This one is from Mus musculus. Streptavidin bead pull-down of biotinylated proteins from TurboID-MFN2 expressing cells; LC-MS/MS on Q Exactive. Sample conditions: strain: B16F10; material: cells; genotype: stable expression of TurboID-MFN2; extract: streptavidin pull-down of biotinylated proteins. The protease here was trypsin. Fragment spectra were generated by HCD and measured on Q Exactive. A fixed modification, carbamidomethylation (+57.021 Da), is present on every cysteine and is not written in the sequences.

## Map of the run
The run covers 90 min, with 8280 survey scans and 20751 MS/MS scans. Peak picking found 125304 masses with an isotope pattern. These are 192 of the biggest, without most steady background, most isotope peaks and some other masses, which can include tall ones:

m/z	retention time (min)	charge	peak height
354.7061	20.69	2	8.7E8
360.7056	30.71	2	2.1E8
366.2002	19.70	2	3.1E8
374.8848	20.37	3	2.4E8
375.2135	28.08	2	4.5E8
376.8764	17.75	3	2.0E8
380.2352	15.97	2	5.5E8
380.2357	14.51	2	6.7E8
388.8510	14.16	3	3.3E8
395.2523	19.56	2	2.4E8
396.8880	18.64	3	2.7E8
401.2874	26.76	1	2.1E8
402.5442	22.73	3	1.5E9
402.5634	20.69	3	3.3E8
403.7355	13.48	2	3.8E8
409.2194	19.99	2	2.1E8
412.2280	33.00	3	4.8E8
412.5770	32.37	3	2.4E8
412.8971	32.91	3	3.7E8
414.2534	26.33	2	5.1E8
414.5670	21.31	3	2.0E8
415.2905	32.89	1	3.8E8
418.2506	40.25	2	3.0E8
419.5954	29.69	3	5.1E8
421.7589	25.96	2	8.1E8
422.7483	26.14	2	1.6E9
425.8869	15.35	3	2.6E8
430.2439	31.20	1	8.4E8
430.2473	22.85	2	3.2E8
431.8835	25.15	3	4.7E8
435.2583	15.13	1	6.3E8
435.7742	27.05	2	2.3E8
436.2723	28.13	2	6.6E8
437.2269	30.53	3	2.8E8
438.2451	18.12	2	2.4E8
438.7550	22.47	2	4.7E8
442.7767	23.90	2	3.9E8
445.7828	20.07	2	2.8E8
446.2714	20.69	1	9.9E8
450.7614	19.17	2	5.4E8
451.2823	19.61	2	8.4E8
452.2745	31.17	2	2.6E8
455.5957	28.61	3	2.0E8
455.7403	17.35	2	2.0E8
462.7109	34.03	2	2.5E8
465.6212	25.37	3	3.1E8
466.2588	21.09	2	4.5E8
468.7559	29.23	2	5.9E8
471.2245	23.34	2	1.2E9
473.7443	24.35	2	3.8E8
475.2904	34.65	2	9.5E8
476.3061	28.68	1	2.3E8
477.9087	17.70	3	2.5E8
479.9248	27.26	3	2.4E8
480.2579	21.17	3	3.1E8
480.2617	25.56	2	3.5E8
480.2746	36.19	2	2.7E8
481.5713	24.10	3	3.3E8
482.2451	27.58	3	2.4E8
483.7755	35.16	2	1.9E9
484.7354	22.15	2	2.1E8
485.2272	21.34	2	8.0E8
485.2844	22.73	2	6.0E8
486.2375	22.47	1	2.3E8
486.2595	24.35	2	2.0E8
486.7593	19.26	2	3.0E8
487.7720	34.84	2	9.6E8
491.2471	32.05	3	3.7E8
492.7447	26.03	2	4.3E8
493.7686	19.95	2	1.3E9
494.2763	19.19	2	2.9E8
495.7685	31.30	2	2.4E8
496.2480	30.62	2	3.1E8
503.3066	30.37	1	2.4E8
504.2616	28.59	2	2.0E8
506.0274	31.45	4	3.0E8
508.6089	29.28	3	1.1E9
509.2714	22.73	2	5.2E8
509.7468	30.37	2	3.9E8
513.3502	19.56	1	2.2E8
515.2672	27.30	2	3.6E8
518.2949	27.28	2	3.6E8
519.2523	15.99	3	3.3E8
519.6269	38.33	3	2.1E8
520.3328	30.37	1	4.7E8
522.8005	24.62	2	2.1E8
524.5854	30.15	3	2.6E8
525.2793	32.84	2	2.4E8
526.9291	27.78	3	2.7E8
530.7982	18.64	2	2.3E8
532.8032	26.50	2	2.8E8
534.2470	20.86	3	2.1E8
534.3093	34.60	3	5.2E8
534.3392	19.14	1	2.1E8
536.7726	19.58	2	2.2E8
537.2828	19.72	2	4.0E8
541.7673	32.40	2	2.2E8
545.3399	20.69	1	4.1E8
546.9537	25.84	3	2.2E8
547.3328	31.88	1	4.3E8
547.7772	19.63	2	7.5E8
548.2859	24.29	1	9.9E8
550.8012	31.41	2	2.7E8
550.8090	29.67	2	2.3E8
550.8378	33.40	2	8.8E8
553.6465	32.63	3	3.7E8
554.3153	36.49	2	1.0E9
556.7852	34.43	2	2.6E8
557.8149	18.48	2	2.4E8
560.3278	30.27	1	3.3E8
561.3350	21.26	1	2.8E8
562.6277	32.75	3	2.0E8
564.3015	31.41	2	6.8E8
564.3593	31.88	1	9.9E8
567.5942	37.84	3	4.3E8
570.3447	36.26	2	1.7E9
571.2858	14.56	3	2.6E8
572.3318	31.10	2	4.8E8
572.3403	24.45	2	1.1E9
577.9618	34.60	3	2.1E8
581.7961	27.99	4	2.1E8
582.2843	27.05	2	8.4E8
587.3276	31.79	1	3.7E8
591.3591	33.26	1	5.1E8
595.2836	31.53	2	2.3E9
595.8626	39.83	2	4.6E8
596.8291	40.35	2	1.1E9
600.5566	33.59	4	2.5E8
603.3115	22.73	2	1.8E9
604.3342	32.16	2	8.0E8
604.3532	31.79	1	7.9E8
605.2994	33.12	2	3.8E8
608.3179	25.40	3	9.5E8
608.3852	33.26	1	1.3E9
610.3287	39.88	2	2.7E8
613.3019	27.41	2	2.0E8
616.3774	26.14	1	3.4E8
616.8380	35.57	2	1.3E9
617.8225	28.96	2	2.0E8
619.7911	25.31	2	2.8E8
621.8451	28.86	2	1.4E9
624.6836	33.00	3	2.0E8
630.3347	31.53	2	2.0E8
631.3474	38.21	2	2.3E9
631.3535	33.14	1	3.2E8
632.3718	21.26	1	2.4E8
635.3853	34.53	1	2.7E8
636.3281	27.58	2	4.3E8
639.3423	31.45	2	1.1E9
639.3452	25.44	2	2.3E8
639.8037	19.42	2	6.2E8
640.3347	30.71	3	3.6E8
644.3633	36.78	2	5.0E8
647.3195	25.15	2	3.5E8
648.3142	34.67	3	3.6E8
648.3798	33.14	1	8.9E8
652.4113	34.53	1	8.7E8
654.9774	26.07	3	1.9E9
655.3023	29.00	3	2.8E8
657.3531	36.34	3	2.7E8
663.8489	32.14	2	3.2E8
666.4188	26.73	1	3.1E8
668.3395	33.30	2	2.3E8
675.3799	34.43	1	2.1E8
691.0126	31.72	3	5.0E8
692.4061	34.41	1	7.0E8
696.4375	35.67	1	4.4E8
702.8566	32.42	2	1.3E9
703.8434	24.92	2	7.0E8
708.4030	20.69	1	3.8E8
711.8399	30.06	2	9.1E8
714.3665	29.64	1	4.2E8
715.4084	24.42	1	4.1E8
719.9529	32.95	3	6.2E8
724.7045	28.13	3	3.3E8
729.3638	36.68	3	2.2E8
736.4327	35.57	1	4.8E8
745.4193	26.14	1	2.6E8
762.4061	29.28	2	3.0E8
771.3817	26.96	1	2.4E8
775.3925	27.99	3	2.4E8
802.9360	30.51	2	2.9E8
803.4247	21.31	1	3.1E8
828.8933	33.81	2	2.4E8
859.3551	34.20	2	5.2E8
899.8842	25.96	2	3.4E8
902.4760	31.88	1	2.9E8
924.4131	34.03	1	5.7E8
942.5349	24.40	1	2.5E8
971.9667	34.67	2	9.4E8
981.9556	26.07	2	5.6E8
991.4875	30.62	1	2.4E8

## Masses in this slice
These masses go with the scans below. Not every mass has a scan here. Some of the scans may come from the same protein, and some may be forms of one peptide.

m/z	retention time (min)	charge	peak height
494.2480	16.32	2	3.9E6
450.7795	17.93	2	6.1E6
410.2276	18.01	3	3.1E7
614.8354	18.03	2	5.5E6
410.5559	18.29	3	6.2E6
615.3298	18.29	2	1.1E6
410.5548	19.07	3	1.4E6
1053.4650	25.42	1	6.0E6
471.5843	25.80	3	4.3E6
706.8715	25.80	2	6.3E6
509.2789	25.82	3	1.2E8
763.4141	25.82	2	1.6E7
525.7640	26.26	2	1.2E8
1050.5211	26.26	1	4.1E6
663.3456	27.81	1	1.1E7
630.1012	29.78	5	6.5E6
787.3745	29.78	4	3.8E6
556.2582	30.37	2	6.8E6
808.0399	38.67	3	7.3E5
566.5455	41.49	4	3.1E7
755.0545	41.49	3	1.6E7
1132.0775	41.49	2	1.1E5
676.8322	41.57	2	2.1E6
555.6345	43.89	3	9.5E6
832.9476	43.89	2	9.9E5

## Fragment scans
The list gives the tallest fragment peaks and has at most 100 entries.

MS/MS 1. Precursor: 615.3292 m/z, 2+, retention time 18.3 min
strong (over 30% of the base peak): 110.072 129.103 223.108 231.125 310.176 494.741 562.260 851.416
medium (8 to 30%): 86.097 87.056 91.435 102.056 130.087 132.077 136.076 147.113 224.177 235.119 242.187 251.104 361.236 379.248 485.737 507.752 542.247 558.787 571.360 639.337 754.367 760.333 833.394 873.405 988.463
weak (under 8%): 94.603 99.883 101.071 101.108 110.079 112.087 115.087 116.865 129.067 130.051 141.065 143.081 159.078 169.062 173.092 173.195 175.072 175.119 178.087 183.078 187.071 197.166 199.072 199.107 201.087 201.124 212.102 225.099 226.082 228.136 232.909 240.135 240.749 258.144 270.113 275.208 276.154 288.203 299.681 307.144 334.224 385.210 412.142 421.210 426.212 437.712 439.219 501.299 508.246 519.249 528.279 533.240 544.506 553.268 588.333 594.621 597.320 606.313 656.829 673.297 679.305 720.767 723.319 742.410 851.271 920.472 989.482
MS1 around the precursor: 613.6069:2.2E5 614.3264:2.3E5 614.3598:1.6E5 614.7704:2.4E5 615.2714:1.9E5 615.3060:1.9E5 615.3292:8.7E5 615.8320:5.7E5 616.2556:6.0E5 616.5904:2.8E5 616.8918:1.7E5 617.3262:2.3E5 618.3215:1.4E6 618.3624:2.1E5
Peak annotations:
147.11  y1 +K
310.18  y2 +Y
439.22  y3 +E
639.34  y5 +SI
754.37  y6 +N[Deamidated]
851.42  y7 +P
426.21  y7^2
494.74  y8^2 +H
558.79  y9^2 +K
242.19  b2 +IK
379.25  b3 +H
129.10  y1-H2O
130.09  y1-NH3
421.21  y3-H2O
485.74  y8-H2O^2
224.18  b2-H2O
361.24  b3-H2O
201.12  SI internal
235.12  HP internal
542.25  PN[Deamidated]SIE internal
86.10  immonium L/I
101.11  immonium K
102.06  immonium E
110.07  immonium H
136.08  immonium Y
Candidate peptides:
* IKHPN[Deamidated]SIEYK 0.99
Source protein: Serine/threonine-protein kinase TAO1 (Taok1, Q5F2E8)

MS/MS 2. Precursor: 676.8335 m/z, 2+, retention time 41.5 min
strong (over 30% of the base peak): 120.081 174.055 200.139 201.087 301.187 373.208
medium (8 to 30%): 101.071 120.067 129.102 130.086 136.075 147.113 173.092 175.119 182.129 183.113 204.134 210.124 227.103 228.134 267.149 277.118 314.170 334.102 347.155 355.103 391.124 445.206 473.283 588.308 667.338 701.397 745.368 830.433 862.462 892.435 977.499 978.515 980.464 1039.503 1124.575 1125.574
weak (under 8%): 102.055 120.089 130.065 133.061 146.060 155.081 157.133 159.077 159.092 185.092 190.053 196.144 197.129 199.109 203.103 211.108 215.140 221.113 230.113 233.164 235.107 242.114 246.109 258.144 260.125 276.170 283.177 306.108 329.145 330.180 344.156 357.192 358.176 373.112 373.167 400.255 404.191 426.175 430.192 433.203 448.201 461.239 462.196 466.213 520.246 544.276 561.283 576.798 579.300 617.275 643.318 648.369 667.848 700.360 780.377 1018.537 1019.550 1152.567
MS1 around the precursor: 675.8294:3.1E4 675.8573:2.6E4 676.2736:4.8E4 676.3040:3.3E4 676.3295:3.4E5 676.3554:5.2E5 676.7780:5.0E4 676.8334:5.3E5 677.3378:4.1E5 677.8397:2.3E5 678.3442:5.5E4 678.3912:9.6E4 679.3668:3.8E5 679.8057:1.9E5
Peak annotations:
147.11  y1 +K
373.21  y3 +PE
617.28  y5 +ED
745.37  y6 +K
892.44  y7 +F
1039.50  y8 +F
576.80  y9^2 +L
201.09  b2 +AE
314.17  b3 +L
461.24  b4 +F
980.46  b8
129.10  y1-H2O
130.09  y1-NH3
258.14  y2-H2O
173.09  a2
373.17  KED internal
102.06  immonium E
120.08  immonium F
Candidate peptides:
* AELFFKEDPEK 0.90
Source protein: Serine/threonine-protein kinase TAO1 (Taok1, Q5F2E8)

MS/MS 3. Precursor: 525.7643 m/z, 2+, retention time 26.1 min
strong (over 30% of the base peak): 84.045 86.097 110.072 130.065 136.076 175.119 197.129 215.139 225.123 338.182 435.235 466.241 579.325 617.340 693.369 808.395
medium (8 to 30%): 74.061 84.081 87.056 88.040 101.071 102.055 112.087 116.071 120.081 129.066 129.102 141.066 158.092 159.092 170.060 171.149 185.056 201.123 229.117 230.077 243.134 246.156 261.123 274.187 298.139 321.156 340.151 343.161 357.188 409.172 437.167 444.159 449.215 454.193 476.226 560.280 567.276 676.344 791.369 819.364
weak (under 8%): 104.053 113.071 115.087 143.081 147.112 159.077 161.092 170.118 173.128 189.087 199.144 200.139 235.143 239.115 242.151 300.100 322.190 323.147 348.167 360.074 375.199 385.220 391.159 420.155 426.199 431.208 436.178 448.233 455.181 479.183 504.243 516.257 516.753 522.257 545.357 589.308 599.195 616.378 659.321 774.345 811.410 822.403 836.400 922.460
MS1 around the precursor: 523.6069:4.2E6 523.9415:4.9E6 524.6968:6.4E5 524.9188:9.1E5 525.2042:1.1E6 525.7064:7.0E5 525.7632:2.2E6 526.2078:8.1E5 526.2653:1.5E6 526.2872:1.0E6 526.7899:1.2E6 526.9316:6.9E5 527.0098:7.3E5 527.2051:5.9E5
Peak annotations:
175.12  y1 +R
338.18  y2 +Y
466.24  y3 +Q
579.33  y4 +L
693.37  y5 +N
808.40  y6 +D
243.13  b2 +EL
158.09  y1-NH3
321.16  y2-NH3
448.23  y3-H2O
449.22  y3-NH3
676.34  y5-NH3
791.37  y6-NH3
225.12  b2-H2O
340.15  b3-H2O
454.19  b4-H2O
455.18  b4-NH3
567.28  b5-H2O
102.06  a1
215.14  a2
201.12  LD-CO internal
229.12  LD internal
230.08  DN internal
242.15  LQ internal
343.16  LDN internal
84.05  immonium E-H2O
86.10  immonium L/I
87.06  immonium N
88.04  immonium D
101.07  immonium Q
112.09  immonium R-NH3
136.08  immonium Y
Candidate peptides:
* ELDNLQYR 0.99
Source protein: Serine/threonine-protein kinase TAO1 (Taok1, Q5F2E8) (or a close relative)

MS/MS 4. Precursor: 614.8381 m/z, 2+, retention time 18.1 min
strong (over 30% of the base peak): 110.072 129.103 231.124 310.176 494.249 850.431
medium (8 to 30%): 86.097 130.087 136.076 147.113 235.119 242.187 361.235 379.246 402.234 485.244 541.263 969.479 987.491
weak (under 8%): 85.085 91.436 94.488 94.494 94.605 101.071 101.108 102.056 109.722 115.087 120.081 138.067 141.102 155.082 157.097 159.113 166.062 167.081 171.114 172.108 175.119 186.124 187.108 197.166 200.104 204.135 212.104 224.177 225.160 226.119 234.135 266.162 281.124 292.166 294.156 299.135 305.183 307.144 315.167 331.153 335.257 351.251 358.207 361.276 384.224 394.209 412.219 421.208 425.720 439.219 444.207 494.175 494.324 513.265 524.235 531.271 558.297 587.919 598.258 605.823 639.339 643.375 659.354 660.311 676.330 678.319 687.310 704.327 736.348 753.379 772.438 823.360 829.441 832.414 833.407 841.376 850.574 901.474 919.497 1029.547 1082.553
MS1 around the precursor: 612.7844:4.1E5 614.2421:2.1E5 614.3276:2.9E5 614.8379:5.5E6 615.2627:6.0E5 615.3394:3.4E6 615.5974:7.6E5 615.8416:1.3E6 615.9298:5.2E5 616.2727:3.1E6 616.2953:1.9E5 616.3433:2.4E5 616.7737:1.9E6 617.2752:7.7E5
Compared with scan 1, the neutral mass is about 0.98 Da lighter. The peaks in common include scan 1's b2, b3, y1, y2, y3 and y5. Moved by the same mass, divided by the ion's charge: scan 1's y6 to 753.38, y7 to 850.43, y7^2 to 425.72, y8^2 to 494.25, y9^2 to 558.30.
Peak annotations:
147.11  y1 +K
310.18  y2 +Y
439.22  y3 +E
639.34  y5 +SI
753.38  y6 +N
850.43  y7 +P
425.72  y7^2
987.49  y8 +H
494.25  y8^2
558.30  y9^2 +K
242.19  b2 +IK
379.25  b3 +H
919.50  b8
129.10  y1-H2O
130.09  y1-NH3
292.17  y2-H2O
421.21  y3-H2O
736.35  y6-NH3
832.41  y7-H2O
833.41  y7-NH3
969.48  y8-H2O
485.24  y8-H2O^2
224.18  b2-H2O
225.16  b2-NH3
361.24  b3-H2O
351.25  a3
212.10  PN internal
235.12  HP internal
266.16  KH internal
281.12  PNS-H2O internal
299.14  PNS internal
315.17  NSI internal
412.22  PNSI internal
444.21  NSIE internal
541.26  PNSIE internal
704.33  PNSIEY internal
86.10  immonium L/I
101.11  immonium K
102.06  immonium E
110.07  immonium H
136.08  immonium Y
Candidate peptides:
* IKHPNSIEYK 0.99
Source protein: Serine/threonine-protein kinase TAO1 (Taok1, Q5F2E8)

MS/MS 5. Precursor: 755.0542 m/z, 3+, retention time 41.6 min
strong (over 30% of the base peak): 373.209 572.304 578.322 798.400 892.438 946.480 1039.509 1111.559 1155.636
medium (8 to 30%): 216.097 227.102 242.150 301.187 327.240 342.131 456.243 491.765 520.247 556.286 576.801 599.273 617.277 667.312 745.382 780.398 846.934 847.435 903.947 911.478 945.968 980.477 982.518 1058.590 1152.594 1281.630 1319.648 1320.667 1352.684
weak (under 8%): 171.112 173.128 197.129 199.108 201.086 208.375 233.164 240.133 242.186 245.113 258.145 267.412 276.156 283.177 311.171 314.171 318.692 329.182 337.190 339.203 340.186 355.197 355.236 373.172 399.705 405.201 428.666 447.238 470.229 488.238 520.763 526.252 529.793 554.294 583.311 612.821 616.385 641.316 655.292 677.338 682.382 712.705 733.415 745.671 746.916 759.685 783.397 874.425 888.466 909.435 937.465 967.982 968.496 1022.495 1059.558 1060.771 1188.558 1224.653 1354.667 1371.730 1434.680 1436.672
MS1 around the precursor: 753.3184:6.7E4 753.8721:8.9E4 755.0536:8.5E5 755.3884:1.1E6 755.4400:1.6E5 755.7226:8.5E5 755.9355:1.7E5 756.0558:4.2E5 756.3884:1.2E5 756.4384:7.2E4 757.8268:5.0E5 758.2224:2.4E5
Against scan 2, the neutral mass is about 910.49 Da heavier. Recurring here: that scan's y3, y5, y6, y7, y8 and y9^2. Shifted by that mass: that scan's b2 to 1111.56 (b11 here), b3 to 1224.65 (b12 here), b4 to 1371.73 (b13 here).
Peak annotations:
276.16  y2 +EK
373.21  y3 +P
488.24  y4 +D
617.28  y5 +E
745.38  y6 +K
892.44  y7 +F
1039.51  y8 +F
1152.59  y9 +L
576.80  y9^2
1281.63  y10 +E
641.32  y10^2
1352.68  y11 +A
903.95  y15^2
967.98  y16^2 +K
216.10  b3 +AGS
329.18  b4 +L
572.30  b6 +KD
798.40  b8 +PE
399.71  b8^2
911.48  b9 +I
456.24  b9^2
982.52  b10 +A
491.77  b10^2
1111.56  b11 +E
556.29  b11^2
1224.65  b12 +L
612.82  b12^2
1371.73  b13 +F
888.47  b16^2 +FKE
945.97  b17^2 +D
258.15  y2-H2O
355.20  y3-H2O
470.23  y4-H2O
599.27  y5-H2O
874.43  y7-H2O
1022.50  y8-NH3
311.17  b4-H2O
554.29  b6-H2O
780.40  b8-H2O
447.24  b9-H2O^2
1354.67  b13-NH3
937.47  b17-NH3^2
301.19  a4
199.11  PE-CO internal
201.09  AE internal
227.10  PE internal
242.19  LK internal
314.17  EIA internal
340.19  PEI internal
342.13  DPE internal
373.17  KED internal
Candidate peptides:
* AGSLKDPEIAELFFKEDPEK 0.99
Source protein: Serine/threonine-protein kinase TAO1 (Taok1, Q5F2E8)

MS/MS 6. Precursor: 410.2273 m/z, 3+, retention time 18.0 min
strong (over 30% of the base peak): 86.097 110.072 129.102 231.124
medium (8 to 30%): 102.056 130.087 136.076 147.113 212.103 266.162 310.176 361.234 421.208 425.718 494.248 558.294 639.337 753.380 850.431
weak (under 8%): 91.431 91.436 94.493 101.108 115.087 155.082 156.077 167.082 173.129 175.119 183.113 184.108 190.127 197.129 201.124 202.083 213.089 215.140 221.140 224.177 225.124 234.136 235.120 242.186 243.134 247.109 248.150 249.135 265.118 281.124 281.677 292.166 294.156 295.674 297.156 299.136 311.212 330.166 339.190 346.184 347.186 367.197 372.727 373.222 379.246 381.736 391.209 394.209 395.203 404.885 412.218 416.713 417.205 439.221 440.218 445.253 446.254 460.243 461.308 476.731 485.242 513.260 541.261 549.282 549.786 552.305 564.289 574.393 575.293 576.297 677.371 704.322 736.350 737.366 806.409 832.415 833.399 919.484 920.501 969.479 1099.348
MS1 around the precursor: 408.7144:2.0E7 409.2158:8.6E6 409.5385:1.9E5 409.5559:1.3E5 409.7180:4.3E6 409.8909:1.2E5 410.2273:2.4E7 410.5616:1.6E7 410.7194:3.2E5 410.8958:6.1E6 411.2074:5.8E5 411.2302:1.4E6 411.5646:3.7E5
Same neutral mass as scan 4, at another charge and at about the same time. Recurring here: scan 4's y2, y3, y5, y6, y7, y7^2, y8^2 and y9^2.
Peak annotations:
147.11  y1 +K
310.18  y2 +Y
439.22  y3 +E
552.31  y4 +I
639.34  y5 +S
753.38  y6 +N
850.43  y7 +P
425.72  y7^2
494.25  y8^2 +H
558.29  y9^2 +K
242.19  b2 +IK
379.25  b3 +H
190.13  b3^2
295.67  b5^2 +PN
677.37  b6 +S
339.19  b6^2
129.10  y1-H2O
130.09  y1-NH3
292.17  y2-H2O
421.21  y3-H2O
736.35  y6-NH3
832.42  y7-H2O
833.40  y7-NH3
416.71  y7-H2O^2
417.21  y7-NH3^2
969.48  y8-H2O
485.24  y8-H2O^2
549.79  y9-NH3^2
224.18  b2-H2O
361.23  b3-H2O
173.13  SI-CO internal
183.11  SI-H2O internal
184.11  PN-CO internal
201.12  SI internal
202.08  NS internal
212.10  PN internal
215.14  IE-CO internal
225.12  IE-H2O internal
235.12  HP internal
243.13  IE internal
266.16  KH internal
281.12  PNS-H2O internal
299.14  PNS internal
330.17  SIE internal
412.22  PNSI internal
541.26  PNSIE internal
704.32  PNSIEY internal
86.10  immonium L/I
101.11  immonium K
102.06  immonium E
110.07  immonium H
136.08  immonium Y
Candidate peptides:
* IKHPNSIEYK 0.99
Source protein: Serine/threonine-protein kinase TAO1 (Taok1, Q5F2E8)

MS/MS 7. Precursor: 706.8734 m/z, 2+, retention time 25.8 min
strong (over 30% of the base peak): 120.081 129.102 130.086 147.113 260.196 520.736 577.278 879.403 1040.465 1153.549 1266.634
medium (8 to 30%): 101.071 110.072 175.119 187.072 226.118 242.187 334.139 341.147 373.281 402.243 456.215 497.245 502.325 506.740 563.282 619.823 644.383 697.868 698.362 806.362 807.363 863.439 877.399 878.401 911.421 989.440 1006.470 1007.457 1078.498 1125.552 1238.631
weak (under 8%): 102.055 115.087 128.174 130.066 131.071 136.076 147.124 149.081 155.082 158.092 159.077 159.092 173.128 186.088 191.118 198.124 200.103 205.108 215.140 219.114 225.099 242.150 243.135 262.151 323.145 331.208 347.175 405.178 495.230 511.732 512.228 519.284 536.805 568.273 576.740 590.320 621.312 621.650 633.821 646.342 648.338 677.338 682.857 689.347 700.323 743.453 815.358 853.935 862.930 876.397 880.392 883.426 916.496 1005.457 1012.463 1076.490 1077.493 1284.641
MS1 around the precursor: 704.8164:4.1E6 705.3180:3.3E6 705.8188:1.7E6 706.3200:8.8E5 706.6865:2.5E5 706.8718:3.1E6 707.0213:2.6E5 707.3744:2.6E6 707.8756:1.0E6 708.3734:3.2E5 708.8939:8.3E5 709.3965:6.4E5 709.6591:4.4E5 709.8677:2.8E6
Peak annotations:
147.11  y1 +K
260.20  y2 +L
373.28  y3 +L
502.33  y4 +E
916.50  y8
536.81  y9^2 +R
226.12  b2 +PQ
341.15  b3 +D
497.25  b4 +R
911.42  b8
456.22  b8^2
1040.47  b9 +E
520.74  b9^2
1153.55  b10 +L
577.28  b10^2
1266.63  b11 +L
633.82  b11^2
129.10  y1-H2O
130.09  y1-NH3
242.19  y2-H2O
677.34  b6-H2O
511.73  b9-H2O^2
512.23  b9-NH3^2
568.27  b10-H2O^2
198.12  a2
883.43  a8
1125.55  a10
1238.63  a11
697.87  prec-H2O^2
698.36  prec-NH3^2
215.14  EL-CO internal
243.14  EL internal
101.07  immonium Q
102.06  immonium E
Candidate peptides:
* PQDRPTSEELLK 0.99
Source protein: Serine/threonine-protein kinase TAO1 (Taok1, Q5F2E8)

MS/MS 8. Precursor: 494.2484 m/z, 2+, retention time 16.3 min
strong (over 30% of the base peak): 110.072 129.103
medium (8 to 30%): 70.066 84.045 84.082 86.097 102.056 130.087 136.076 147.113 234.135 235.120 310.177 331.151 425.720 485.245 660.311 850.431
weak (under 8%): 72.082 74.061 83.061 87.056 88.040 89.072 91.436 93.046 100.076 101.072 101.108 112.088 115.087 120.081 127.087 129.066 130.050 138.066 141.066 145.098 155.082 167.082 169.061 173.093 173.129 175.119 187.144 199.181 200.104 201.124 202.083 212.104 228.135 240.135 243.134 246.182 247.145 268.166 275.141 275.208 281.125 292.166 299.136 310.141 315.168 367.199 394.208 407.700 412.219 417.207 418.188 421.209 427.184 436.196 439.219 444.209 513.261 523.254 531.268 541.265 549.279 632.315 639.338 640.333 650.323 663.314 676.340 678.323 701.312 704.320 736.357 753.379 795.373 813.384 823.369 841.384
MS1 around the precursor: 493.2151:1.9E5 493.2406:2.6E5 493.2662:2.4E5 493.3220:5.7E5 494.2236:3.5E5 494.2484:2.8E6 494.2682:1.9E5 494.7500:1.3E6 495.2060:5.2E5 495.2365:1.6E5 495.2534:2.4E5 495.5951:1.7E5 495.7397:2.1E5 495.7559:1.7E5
Relative to scan 6, this peptide measures about 241.18 Da lighter. The peaks in common include scan 6's y1, y2, y3, y5, y6, y7 and y7^2. Shifted by that mass: scan 6's b6 to 436.20 (b4 here).
Peak annotations:
147.11  y1 +K
310.18  y2 +Y
439.22  y3 +E
639.34  y5 +SI
753.38  y6 +N
850.43  y7 +P
425.72  y7^2
235.12  b2 +HP
436.20  b4 +NS
549.28  b5 +I
275.14  b5^2
678.32  b6 +E
841.38  b7 +Y
129.10  y1-H2O
130.09  y1-NH3
292.17  y2-H2O
421.21  y3-H2O
736.36  y6-NH3
417.21  y7-NH3^2
331.15  b3-H2O
418.19  b4-H2O
531.27  b5-H2O
660.31  b6-H2O
823.37  b7-H2O
650.32  a6
485.25  prec-H2O^2
173.13  SI-CO internal
201.12  SI internal
202.08  NS internal
212.10  PN internal
243.13  IE internal
281.13  PNS-H2O internal
299.14  PNS internal
315.17  NSI internal
412.22  PNSI internal
444.21  NSIE internal
541.27  PNSIE internal
70.07  immonium P
84.05  immonium E-H2O
84.08  immonium K-NH3
86.10  immonium L/I
87.06  immonium N
101.11  immonium K
102.06  immonium E
110.07  immonium H
136.08  immonium Y
Candidate peptides:
* HPNSIEYK 0.99
Source protein: Serine/threonine-protein kinase TAO1 (Taok1, Q5F2E8)

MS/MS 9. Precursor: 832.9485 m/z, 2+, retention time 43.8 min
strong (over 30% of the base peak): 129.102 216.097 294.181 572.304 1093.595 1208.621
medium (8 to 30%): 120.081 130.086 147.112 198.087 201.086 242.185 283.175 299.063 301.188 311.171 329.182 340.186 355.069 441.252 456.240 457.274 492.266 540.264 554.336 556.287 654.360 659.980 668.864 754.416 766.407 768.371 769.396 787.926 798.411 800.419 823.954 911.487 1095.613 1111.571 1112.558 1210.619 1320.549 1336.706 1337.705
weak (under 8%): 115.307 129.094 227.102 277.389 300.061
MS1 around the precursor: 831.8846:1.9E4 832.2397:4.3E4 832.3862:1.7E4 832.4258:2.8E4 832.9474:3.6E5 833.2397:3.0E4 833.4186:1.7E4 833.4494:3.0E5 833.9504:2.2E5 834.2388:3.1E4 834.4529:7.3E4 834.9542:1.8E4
Compared with scan 5, the neutral mass is about 598.26 Da lighter. The peaks in common include that scan's b3, b4, b6, b8, b9, b9^2, b11 and b11^2. Shifted by that mass, divided by the ion's charge: scan 5's y7 to 294.18 (y2 here), y8 to 441.25 (y3 here), y9 to 554.34 (y4 here), y11 to 754.42 (y6 here), y16^2 to 668.86 (y11^2 here).
Peak annotations:
147.11  y1 +K
294.18  y2 +F
441.25  y3 +F
554.34  y4 +L
754.42  y6 +AE
1093.60  y9 +PEI
1208.62  y10 +D
1336.71  y11 +K
668.86  y11^2
216.10  b3 +AGS
329.18  b4 +L
457.27  b5 +K
572.30  b6 +D
798.41  b8 +PE
911.49  b9 +I
456.24  b9^2
1111.57  b11 +AE
556.29  b11^2
129.10  y1-H2O
130.09  y1-NH3
198.09  b3-H2O
311.17  b4-H2O
301.19  a4
823.95  prec-H2O^2
201.09  AE internal
227.10  PE internal
242.19  LK internal
340.19  PEI internal
540.26  PEIAE internal
120.08  immonium F
Candidate peptides:
* AGSLKDPEIAELFFK 0.99
Source protein: Serine/threonine-protein kinase TAO1 (Taok1, Q5F2E8)

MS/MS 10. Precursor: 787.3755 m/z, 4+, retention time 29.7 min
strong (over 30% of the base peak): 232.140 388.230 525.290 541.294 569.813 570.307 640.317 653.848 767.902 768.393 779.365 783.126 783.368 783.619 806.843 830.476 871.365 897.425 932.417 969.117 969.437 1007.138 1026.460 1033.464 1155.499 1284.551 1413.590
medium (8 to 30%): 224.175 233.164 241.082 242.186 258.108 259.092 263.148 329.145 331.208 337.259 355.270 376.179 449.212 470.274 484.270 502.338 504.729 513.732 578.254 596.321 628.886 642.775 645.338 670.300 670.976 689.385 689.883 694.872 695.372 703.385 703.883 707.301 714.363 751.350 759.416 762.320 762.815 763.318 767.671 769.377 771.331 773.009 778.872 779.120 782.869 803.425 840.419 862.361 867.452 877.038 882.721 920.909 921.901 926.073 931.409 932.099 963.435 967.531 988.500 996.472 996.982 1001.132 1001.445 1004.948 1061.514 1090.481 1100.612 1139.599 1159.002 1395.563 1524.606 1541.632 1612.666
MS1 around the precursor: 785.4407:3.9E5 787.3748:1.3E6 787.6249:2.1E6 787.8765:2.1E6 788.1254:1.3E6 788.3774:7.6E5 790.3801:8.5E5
Peak annotations:
232.14  y2 +GR
331.21  y3 +V
388.23  y4 +G
525.29  y5 +H
263.15  y5^2
640.32  y6 +D
897.43  y8 +EQ
449.21  y8^2
1026.46  y9 +E
513.73  y9^2
1155.50  y10 +E
578.25  y10^2
1284.55  y11 +E
642.78  y11^2
1413.59  y12 +E
707.30  y12^2
1541.63  y13 +Q
771.33  y13^2
1612.67  y14 +A
806.84  y14^2
871.37  y15^2 +E
920.91  y16^2 +V
1004.95  y18^2 +PA
670.30  y18^3
1033.46  y19^2 +G
1090.48  y20^2 +N
1159.00  y21^2 +H
773.01  y21^3
931.41  y25^3
969.12  y26^3 +L
242.19  b2 +KL
355.27  b3 +L
502.34  b4 +F
830.48  b7 +QEA
967.53  b8 +H
484.27  b8^2
541.29  b9^2 +N
653.85  b12^2 +GPA
703.39  b13^2 +V
767.90  b14^2 +E
803.43  b15^2 +A
867.45  b16^2 +Q
751.35  y7-NH3
376.18  y7-NH3^2
504.73  y9-H2O^2
1395.56  y12-H2O
1524.61  y13-NH3
762.32  y13-H2O^2
762.82  y13-NH3^2
862.36  y15-H2O^2
224.18  b2-H2O
337.26  b3-H2O
645.34  b12-NH3^2
694.87  b13-NH3^2
782.87  prec-H2O^4
783.13  prec-NH3^4
241.08  EE-H2O internal
258.11  QE internal
259.09  EE internal
329.15  QEA internal
695.37  b13-NH3^2 M+1
703.88  b13^2 M+1
763.32  y13-NH3^2 M+1
Candidate peptides:
* KLLFQEAHNGPAVEAQEEEEEQDHGVGR 0.99
Source protein: Serine/threonine-protein kinase TAO1 (Taok1, Q5F2E8)

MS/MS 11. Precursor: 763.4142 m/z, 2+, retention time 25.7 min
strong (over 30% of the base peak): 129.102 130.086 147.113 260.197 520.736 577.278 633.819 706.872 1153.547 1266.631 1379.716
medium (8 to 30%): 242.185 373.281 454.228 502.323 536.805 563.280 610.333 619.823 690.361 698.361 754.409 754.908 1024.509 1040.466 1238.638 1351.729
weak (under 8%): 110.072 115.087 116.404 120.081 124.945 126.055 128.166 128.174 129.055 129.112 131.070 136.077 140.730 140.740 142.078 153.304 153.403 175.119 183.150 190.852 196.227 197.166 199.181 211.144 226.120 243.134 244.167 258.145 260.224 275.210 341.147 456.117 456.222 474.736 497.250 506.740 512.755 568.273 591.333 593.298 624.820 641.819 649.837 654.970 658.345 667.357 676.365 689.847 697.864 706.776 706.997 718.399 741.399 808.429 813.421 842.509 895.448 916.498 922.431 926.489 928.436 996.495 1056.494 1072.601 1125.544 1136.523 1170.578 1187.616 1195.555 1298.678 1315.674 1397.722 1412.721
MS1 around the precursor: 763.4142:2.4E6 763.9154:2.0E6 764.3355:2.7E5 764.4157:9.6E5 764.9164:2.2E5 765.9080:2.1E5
Against scan 7, this peptide measures about 113.08 Da heavier. The two peak together, so the shorter may have broken off the longer in the ion source. The peaks in common include that scan's y1, y2, y3, y4, y8 and y9^2. Moved by the same mass, divided by the ion's charge: that scan's b3 to 454.23 (b4 here), b4 to 610.33 (b5 here), b8 to 1024.51 (b9 here), b8^2 to 512.76 (b9^2 here), b9 to 1153.55 (b10 here).
Peak annotations:
147.11  y1 +K
260.20  y2 +L
373.28  y3 +L
502.32  y4 +E
718.40  y6 +SE
916.50  y8 +PT
1072.60  y9 +R
536.81  y9^2
1187.62  y10 +D
1315.67  y11 +Q
658.35  y11^2
706.87  y12^2 +P
211.14  b2 +IP
454.23  b4 +QD
610.33  b5 +R
808.43  b7 +PT
1024.51  b9 +SE
512.76  b9^2
1153.55  b10 +E
577.28  b10^2
1266.63  b11 +L
633.82  b11^2
1379.72  b12 +L
690.36  b12^2
129.10  y1-H2O
130.09  y1-NH3
242.19  y2-H2O
649.84  y11-NH3^2
697.86  y12-H2O^2
698.36  y12-NH3^2
593.30  b5-NH3
1136.52  b10-NH3
568.27  b10-H2O^2
624.82  b11-H2O^2
183.15  a2
1238.64  a11
1351.73  a12
754.41  prec-H2O^2
754.91  prec-NH3^2
226.12  PQ internal
243.13  EL internal
341.15  PQD internal
497.25  PQDR internal
129.11  immonium R
Candidate peptides:
* IPQDRPTSEELLK 0.99
Source protein: Serine/threonine-protein kinase TAO1 (Taok1, Q5F2E8)

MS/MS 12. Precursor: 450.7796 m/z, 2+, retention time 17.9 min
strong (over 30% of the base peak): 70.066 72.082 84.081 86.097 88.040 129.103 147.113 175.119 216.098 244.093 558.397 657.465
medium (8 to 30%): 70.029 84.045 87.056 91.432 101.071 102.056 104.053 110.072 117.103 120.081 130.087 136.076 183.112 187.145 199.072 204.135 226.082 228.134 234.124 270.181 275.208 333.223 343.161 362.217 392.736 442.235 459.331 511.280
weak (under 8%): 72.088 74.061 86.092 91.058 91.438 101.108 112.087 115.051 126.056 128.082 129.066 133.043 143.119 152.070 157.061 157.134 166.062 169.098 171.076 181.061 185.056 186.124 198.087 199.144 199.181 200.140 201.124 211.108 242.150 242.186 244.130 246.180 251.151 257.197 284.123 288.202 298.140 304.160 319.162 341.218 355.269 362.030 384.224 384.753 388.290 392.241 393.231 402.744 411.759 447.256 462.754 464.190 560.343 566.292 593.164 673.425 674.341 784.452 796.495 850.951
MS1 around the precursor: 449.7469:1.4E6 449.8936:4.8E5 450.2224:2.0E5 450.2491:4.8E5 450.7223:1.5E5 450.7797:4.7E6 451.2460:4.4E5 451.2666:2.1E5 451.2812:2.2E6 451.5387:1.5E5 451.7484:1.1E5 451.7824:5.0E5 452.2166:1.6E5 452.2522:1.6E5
Peak annotations:
147.11  y1 +K
275.21  y2 +K
388.29  y3 +I
459.33  y4 +A
558.40  y5 +V
657.47  y6 +V
244.09  b2 +NE
343.16  b3 +V
442.24  b4 +V
129.10  y1-H2O
130.09  y1-NH3
257.20  y2-H2O
384.75  y7-H2O^2
226.08  b2-H2O
87.06  a1
216.10  a2
270.18  VVA internal
72.08  immonium V
84.05  immonium E-H2O
84.08  immonium K-NH3
86.10  immonium L/I
101.11  immonium K
102.06  immonium E
Candidate peptides:
* NEVVAIKK 0.99
Source protein: Serine/threonine-protein kinase TAO1 (Taok1, Q5F2E8)

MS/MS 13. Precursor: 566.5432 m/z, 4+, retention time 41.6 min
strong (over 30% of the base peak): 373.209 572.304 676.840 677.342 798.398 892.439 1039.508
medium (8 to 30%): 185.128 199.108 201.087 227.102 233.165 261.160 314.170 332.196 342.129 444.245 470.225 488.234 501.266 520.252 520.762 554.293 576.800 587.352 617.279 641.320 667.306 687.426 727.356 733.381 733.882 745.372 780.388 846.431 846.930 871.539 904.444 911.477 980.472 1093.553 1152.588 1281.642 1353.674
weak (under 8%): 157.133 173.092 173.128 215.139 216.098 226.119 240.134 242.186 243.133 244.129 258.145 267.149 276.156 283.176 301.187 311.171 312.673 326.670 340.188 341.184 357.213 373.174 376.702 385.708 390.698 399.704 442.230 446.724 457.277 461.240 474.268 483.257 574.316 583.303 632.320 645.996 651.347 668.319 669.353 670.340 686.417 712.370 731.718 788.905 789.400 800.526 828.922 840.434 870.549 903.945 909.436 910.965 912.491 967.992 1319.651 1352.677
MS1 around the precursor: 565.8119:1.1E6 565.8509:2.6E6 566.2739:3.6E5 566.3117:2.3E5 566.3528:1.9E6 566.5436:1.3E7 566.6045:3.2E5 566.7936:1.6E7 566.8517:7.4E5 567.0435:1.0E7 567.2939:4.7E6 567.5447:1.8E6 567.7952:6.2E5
The same neutral mass as scan 5, in a different charge state and at about the same time. Shared peaks include that scan's y8, y9, y9^2, y10, y10^2, y11, y15^2 and y16^2.
Peak annotations:
276.16  y2 +EK
373.21  y3 +P
488.23  y4 +D
617.28  y5 +E
745.37  y6 +K
892.44  y7 +F
446.72  y7^2
1039.51  y8 +F
1152.59  y9 +L
576.80  y9^2
1281.64  y10 +E
641.32  y10^2
1352.68  y11 +A
676.84  y11^2
733.38  y12^2 +I
846.43  y14^2 +PE
903.95  y15^2 +D
967.99  y16^2 +K
712.37  y18^3 +SL
216.10  b3 +AGS
457.28  b5 +LK
572.30  b6 +D
669.35  b7 +P
798.40  b8 +E
399.70  b8^2
911.48  b9 +I
258.15  y2-H2O
470.23  y4-H2O
727.36  y6-H2O
632.32  y10-H2O^2
788.91  y13-H2O^2
311.17  b4-H2O
554.29  b6-H2O
651.35  b7-H2O
326.67  b7-NH3^2
780.39  b8-H2O
390.70  b8-H2O^2
1093.55  b11-H2O
157.13  IA-CO internal
173.09  AE-CO internal
185.13  IA internal
199.11  PE-CO internal
201.09  AE internal
215.14  EI-CO internal
227.10  PE internal
233.17  LF-CO internal
242.19  LK internal
243.13  EI internal
244.13  KD internal
261.16  LF internal
314.17  EIA internal
340.19  PEI internal
341.18  KDP internal
342.13  DPE internal
357.21  LKD internal
373.17  KED internal
444.25  SLKD internal
461.24  AELF internal
677.34  y11^2 M+1
733.88  y12^2 M+1
789.40  y13-H2O^2 M+1
846.93  y14^2 M+1
904.44  y15^2 M+1
1353.67  y11 M+1
Candidate peptides:
* AGSLKDPEIAELFFKEDPEK 0.99
Source protein: Serine/threonine-protein kinase TAO1 (Taok1, Q5F2E8)

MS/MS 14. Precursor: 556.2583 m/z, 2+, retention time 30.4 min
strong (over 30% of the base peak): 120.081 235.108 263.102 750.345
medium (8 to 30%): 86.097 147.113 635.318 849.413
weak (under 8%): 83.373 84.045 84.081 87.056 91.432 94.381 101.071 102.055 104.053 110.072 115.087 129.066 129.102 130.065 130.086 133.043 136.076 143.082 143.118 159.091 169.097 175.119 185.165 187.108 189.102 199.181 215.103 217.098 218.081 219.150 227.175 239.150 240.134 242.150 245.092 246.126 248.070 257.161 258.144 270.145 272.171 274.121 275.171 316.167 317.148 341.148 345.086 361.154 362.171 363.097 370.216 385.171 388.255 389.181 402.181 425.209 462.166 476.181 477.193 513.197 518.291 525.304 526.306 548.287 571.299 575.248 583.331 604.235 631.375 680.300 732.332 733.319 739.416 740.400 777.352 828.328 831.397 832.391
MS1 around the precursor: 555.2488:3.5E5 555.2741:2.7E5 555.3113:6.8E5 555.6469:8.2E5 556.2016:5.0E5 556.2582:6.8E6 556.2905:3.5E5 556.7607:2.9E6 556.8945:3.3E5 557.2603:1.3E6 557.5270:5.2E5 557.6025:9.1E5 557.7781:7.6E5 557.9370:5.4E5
Peak annotations:
147.11  y1 +K
275.17  y2 +Q
388.26  y3 +L
548.29  y4 +C
635.32  y5 +S
750.35  y6 +D
849.41  y7 +V
425.21  y7^2
263.10  b2 +N[Deamidated]F
362.17  b3 +V
477.19  b4 +D
129.10  y1-H2O
130.09  y1-NH3
257.16  y2-H2O
258.14  y2-NH3
732.33  y6-H2O
733.32  y6-NH3
831.40  y7-H2O
832.39  y7-NH3
245.09  b2-H2O
235.11  a2
187.11  VD-CO internal
215.10  VD internal
242.15  LQ internal
246.13  CL-CO internal
248.07  SC internal
274.12  CL internal
345.09  DSC-H2O internal
361.15  SCL internal
363.10  DSC internal
402.18  CLQ internal
462.17  VDSC internal
476.18  DSCL internal
84.05  immonium Q-NH3
84.08  immonium K-NH3
86.10  immonium L/I
101.07  immonium Q
120.08  immonium F
133.04  immonium C(cam)
Candidate peptides:
* N[Deamidated]FVDSCLQK 0.98
Source protein: Serine/threonine-protein kinase TAO1 (Taok1, Q5F2E8) (or a close relative)

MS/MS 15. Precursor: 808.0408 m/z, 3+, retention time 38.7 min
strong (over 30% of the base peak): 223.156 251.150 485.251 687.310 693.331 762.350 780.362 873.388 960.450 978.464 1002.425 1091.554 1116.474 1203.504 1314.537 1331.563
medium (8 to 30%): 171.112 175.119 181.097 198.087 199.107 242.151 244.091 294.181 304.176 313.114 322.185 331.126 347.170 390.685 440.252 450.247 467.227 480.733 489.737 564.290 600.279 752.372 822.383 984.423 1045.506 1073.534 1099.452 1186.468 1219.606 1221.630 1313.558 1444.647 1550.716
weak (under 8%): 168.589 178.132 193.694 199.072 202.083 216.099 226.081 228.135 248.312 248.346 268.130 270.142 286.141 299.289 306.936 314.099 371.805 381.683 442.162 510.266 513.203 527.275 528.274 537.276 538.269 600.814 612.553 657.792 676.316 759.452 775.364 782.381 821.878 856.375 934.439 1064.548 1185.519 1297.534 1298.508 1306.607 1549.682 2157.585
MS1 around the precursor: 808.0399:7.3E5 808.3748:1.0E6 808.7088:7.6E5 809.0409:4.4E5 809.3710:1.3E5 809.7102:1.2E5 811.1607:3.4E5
Peak annotations:
175.12  y1 +R
485.25  y3 +YF
600.28  y4 +D
687.31  y5 +S
873.39  y6 +W
1002.43  y7 +E
1116.47  y8 +N
1203.50  y9 +S
1331.56  y10 +Q
1444.65  y11 +L
821.88  y13^2 +PT
251.15  b2 +HI
322.19  b3 +A
450.25  b4 +Q
564.29  b5 +N
693.33  b6 +E
347.17  b6^2
780.36  b7 +S
390.69  b7^2
978.46  b9 +PT
489.74  b9^2
1091.55  b10 +L
1219.61  b11 +Q
775.36  b14^2 +SNE
984.42  y7-H2O
1099.45  y8-NH3
1186.47  y9-NH3
1313.56  y10-H2O
1314.54  y10-NH3
304.18  b3-H2O
762.35  b7-H2O
381.68  b7-H2O^2
960.45  b9-H2O
480.73  b9-H2O^2
1073.53  b10-H2O
537.28  b10-H2O^2
223.16  a2
752.37  a7
171.11  PT-CO internal
181.10  PT-H2O internal
198.09  QS-H2O internal
199.11  PT internal
202.08  SN internal
216.10  QS internal
226.08  NE-H2O internal
242.15  LQ internal
244.09  NE internal
268.13  SPT-H2O internal
286.14  SPT internal
313.11  NES-H2O internal
331.13  NES internal
440.25  PTLQ internal
822.38  y13^2 M+1
Candidate peptides:
* HIAQNESPTLQSNEWSDYFR 0.99
Source protein: Serine/threonine-protein kinase TAO1 (Taok1, Q5F2E8)

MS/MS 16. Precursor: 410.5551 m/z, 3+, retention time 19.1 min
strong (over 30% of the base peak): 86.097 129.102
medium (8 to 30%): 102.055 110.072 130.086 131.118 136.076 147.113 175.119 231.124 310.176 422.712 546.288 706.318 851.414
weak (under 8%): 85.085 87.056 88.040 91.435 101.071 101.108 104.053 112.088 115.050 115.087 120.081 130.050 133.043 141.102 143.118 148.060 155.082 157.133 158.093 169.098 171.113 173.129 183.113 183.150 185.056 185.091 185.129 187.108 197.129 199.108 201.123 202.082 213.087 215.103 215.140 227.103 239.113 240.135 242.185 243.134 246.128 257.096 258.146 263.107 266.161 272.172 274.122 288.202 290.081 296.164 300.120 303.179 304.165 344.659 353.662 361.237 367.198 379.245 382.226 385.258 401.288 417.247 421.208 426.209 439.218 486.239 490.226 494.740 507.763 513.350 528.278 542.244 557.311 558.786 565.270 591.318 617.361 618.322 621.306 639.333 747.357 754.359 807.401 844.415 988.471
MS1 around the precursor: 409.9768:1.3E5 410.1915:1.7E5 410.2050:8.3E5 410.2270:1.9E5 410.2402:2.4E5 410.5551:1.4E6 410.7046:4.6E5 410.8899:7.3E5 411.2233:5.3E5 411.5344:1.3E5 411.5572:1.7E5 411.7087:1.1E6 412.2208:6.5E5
Same neutral mass as scan 1, in a different charge state. Shared peaks include that scan's y2, y3, y5, y6, y7, y7^2, y8^2 and y9^2.
Peak annotations:
147.11  y1 +K
310.18  y2 +Y
439.22  y3 +E
639.33  y5 +SI
754.36  y6 +N[Deamidated]
851.41  y7 +P
426.21  y7^2
988.47  y8 +H
494.74  y8^2
558.79  y9^2 +K
242.19  b2 +IK
379.25  b3 +H
591.32  b5 +PN[Deamidated]
296.16  b5^2
129.10  y1-H2O
130.09  y1-NH3
421.21  y3-H2O
361.24  b3-H2O
300.12  PN[Deamidated]S internal
542.24  PN[Deamidated]SIE internal
86.10  immonium L/I
101.11  immonium K
102.06  immonium E
110.07  immonium H
136.08  immonium Y
Candidate peptides:
* IKHPN[Deamidated]SIEYK 0.99
Source protein: Serine/threonine-protein kinase TAO1 (Taok1, Q5F2E8)

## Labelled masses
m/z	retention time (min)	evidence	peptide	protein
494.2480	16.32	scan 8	HPNSIEYK	Taok1
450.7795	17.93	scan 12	NEVVAIKK	Taok1
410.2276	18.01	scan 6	IKHPNSIEYK	Taok1
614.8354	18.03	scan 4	IKHPNSIEYK	Taok1
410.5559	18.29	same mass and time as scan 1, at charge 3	IKHPN[Deamidated]SIEYK	Taok1
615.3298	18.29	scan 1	IKHPN[Deamidated]SIEYK	Taok1
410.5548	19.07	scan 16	IKHPN[Deamidated]SIEYK	Taok1
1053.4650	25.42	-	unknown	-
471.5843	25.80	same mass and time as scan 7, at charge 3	PQDRPTSEELLK	Taok1
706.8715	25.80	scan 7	PQDRPTSEELLK	Taok1
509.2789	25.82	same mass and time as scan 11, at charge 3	IPQDRPTSEELLK	Taok1
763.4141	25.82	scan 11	IPQDRPTSEELLK	Taok1
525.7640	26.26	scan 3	ELDNLQYR	Taok1 (or a close relative)
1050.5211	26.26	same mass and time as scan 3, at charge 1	ELDNLQYR	Taok1 (or a close relative)
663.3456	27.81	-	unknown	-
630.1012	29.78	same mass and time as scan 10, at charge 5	KLLFQEAHNGPAVEAQEEEEEQDHGVGR	Taok1
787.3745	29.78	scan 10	KLLFQEAHNGPAVEAQEEEEEQDHGVGR	Taok1
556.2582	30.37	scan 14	N[Deamidated]FVDSCLQK	Taok1 (or a close relative)
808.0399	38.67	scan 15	HIAQNESPTLQSNEWSDYFR	Taok1
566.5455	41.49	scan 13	AGSLKDPEIAELFFKEDPEK	Taok1
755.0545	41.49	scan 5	AGSLKDPEIAELFFKEDPEK	Taok1
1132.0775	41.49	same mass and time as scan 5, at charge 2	AGSLKDPEIAELFFKEDPEK	Taok1
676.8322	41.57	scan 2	AELFFKEDPEK	Taok1
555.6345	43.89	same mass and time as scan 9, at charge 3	AGSLKDPEIAELFFK	Taok1
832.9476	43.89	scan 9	AGSLKDPEIAELFFK	Taok1

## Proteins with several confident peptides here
- Scans 1, 2, 3, 4, 5, 6, 7, 8, 9, 10, 11, 12, 13, 14, 15 and 16: 12 peptides of Serine/threonine-protein kinase TAO1 (Taok1, Q5F2E8). These scans cover residues 7-26, 51-58, 83-92, 236-277, 303-310 and 314-341 of its 1001 residues. 2 of the peptides could also come from a close relative.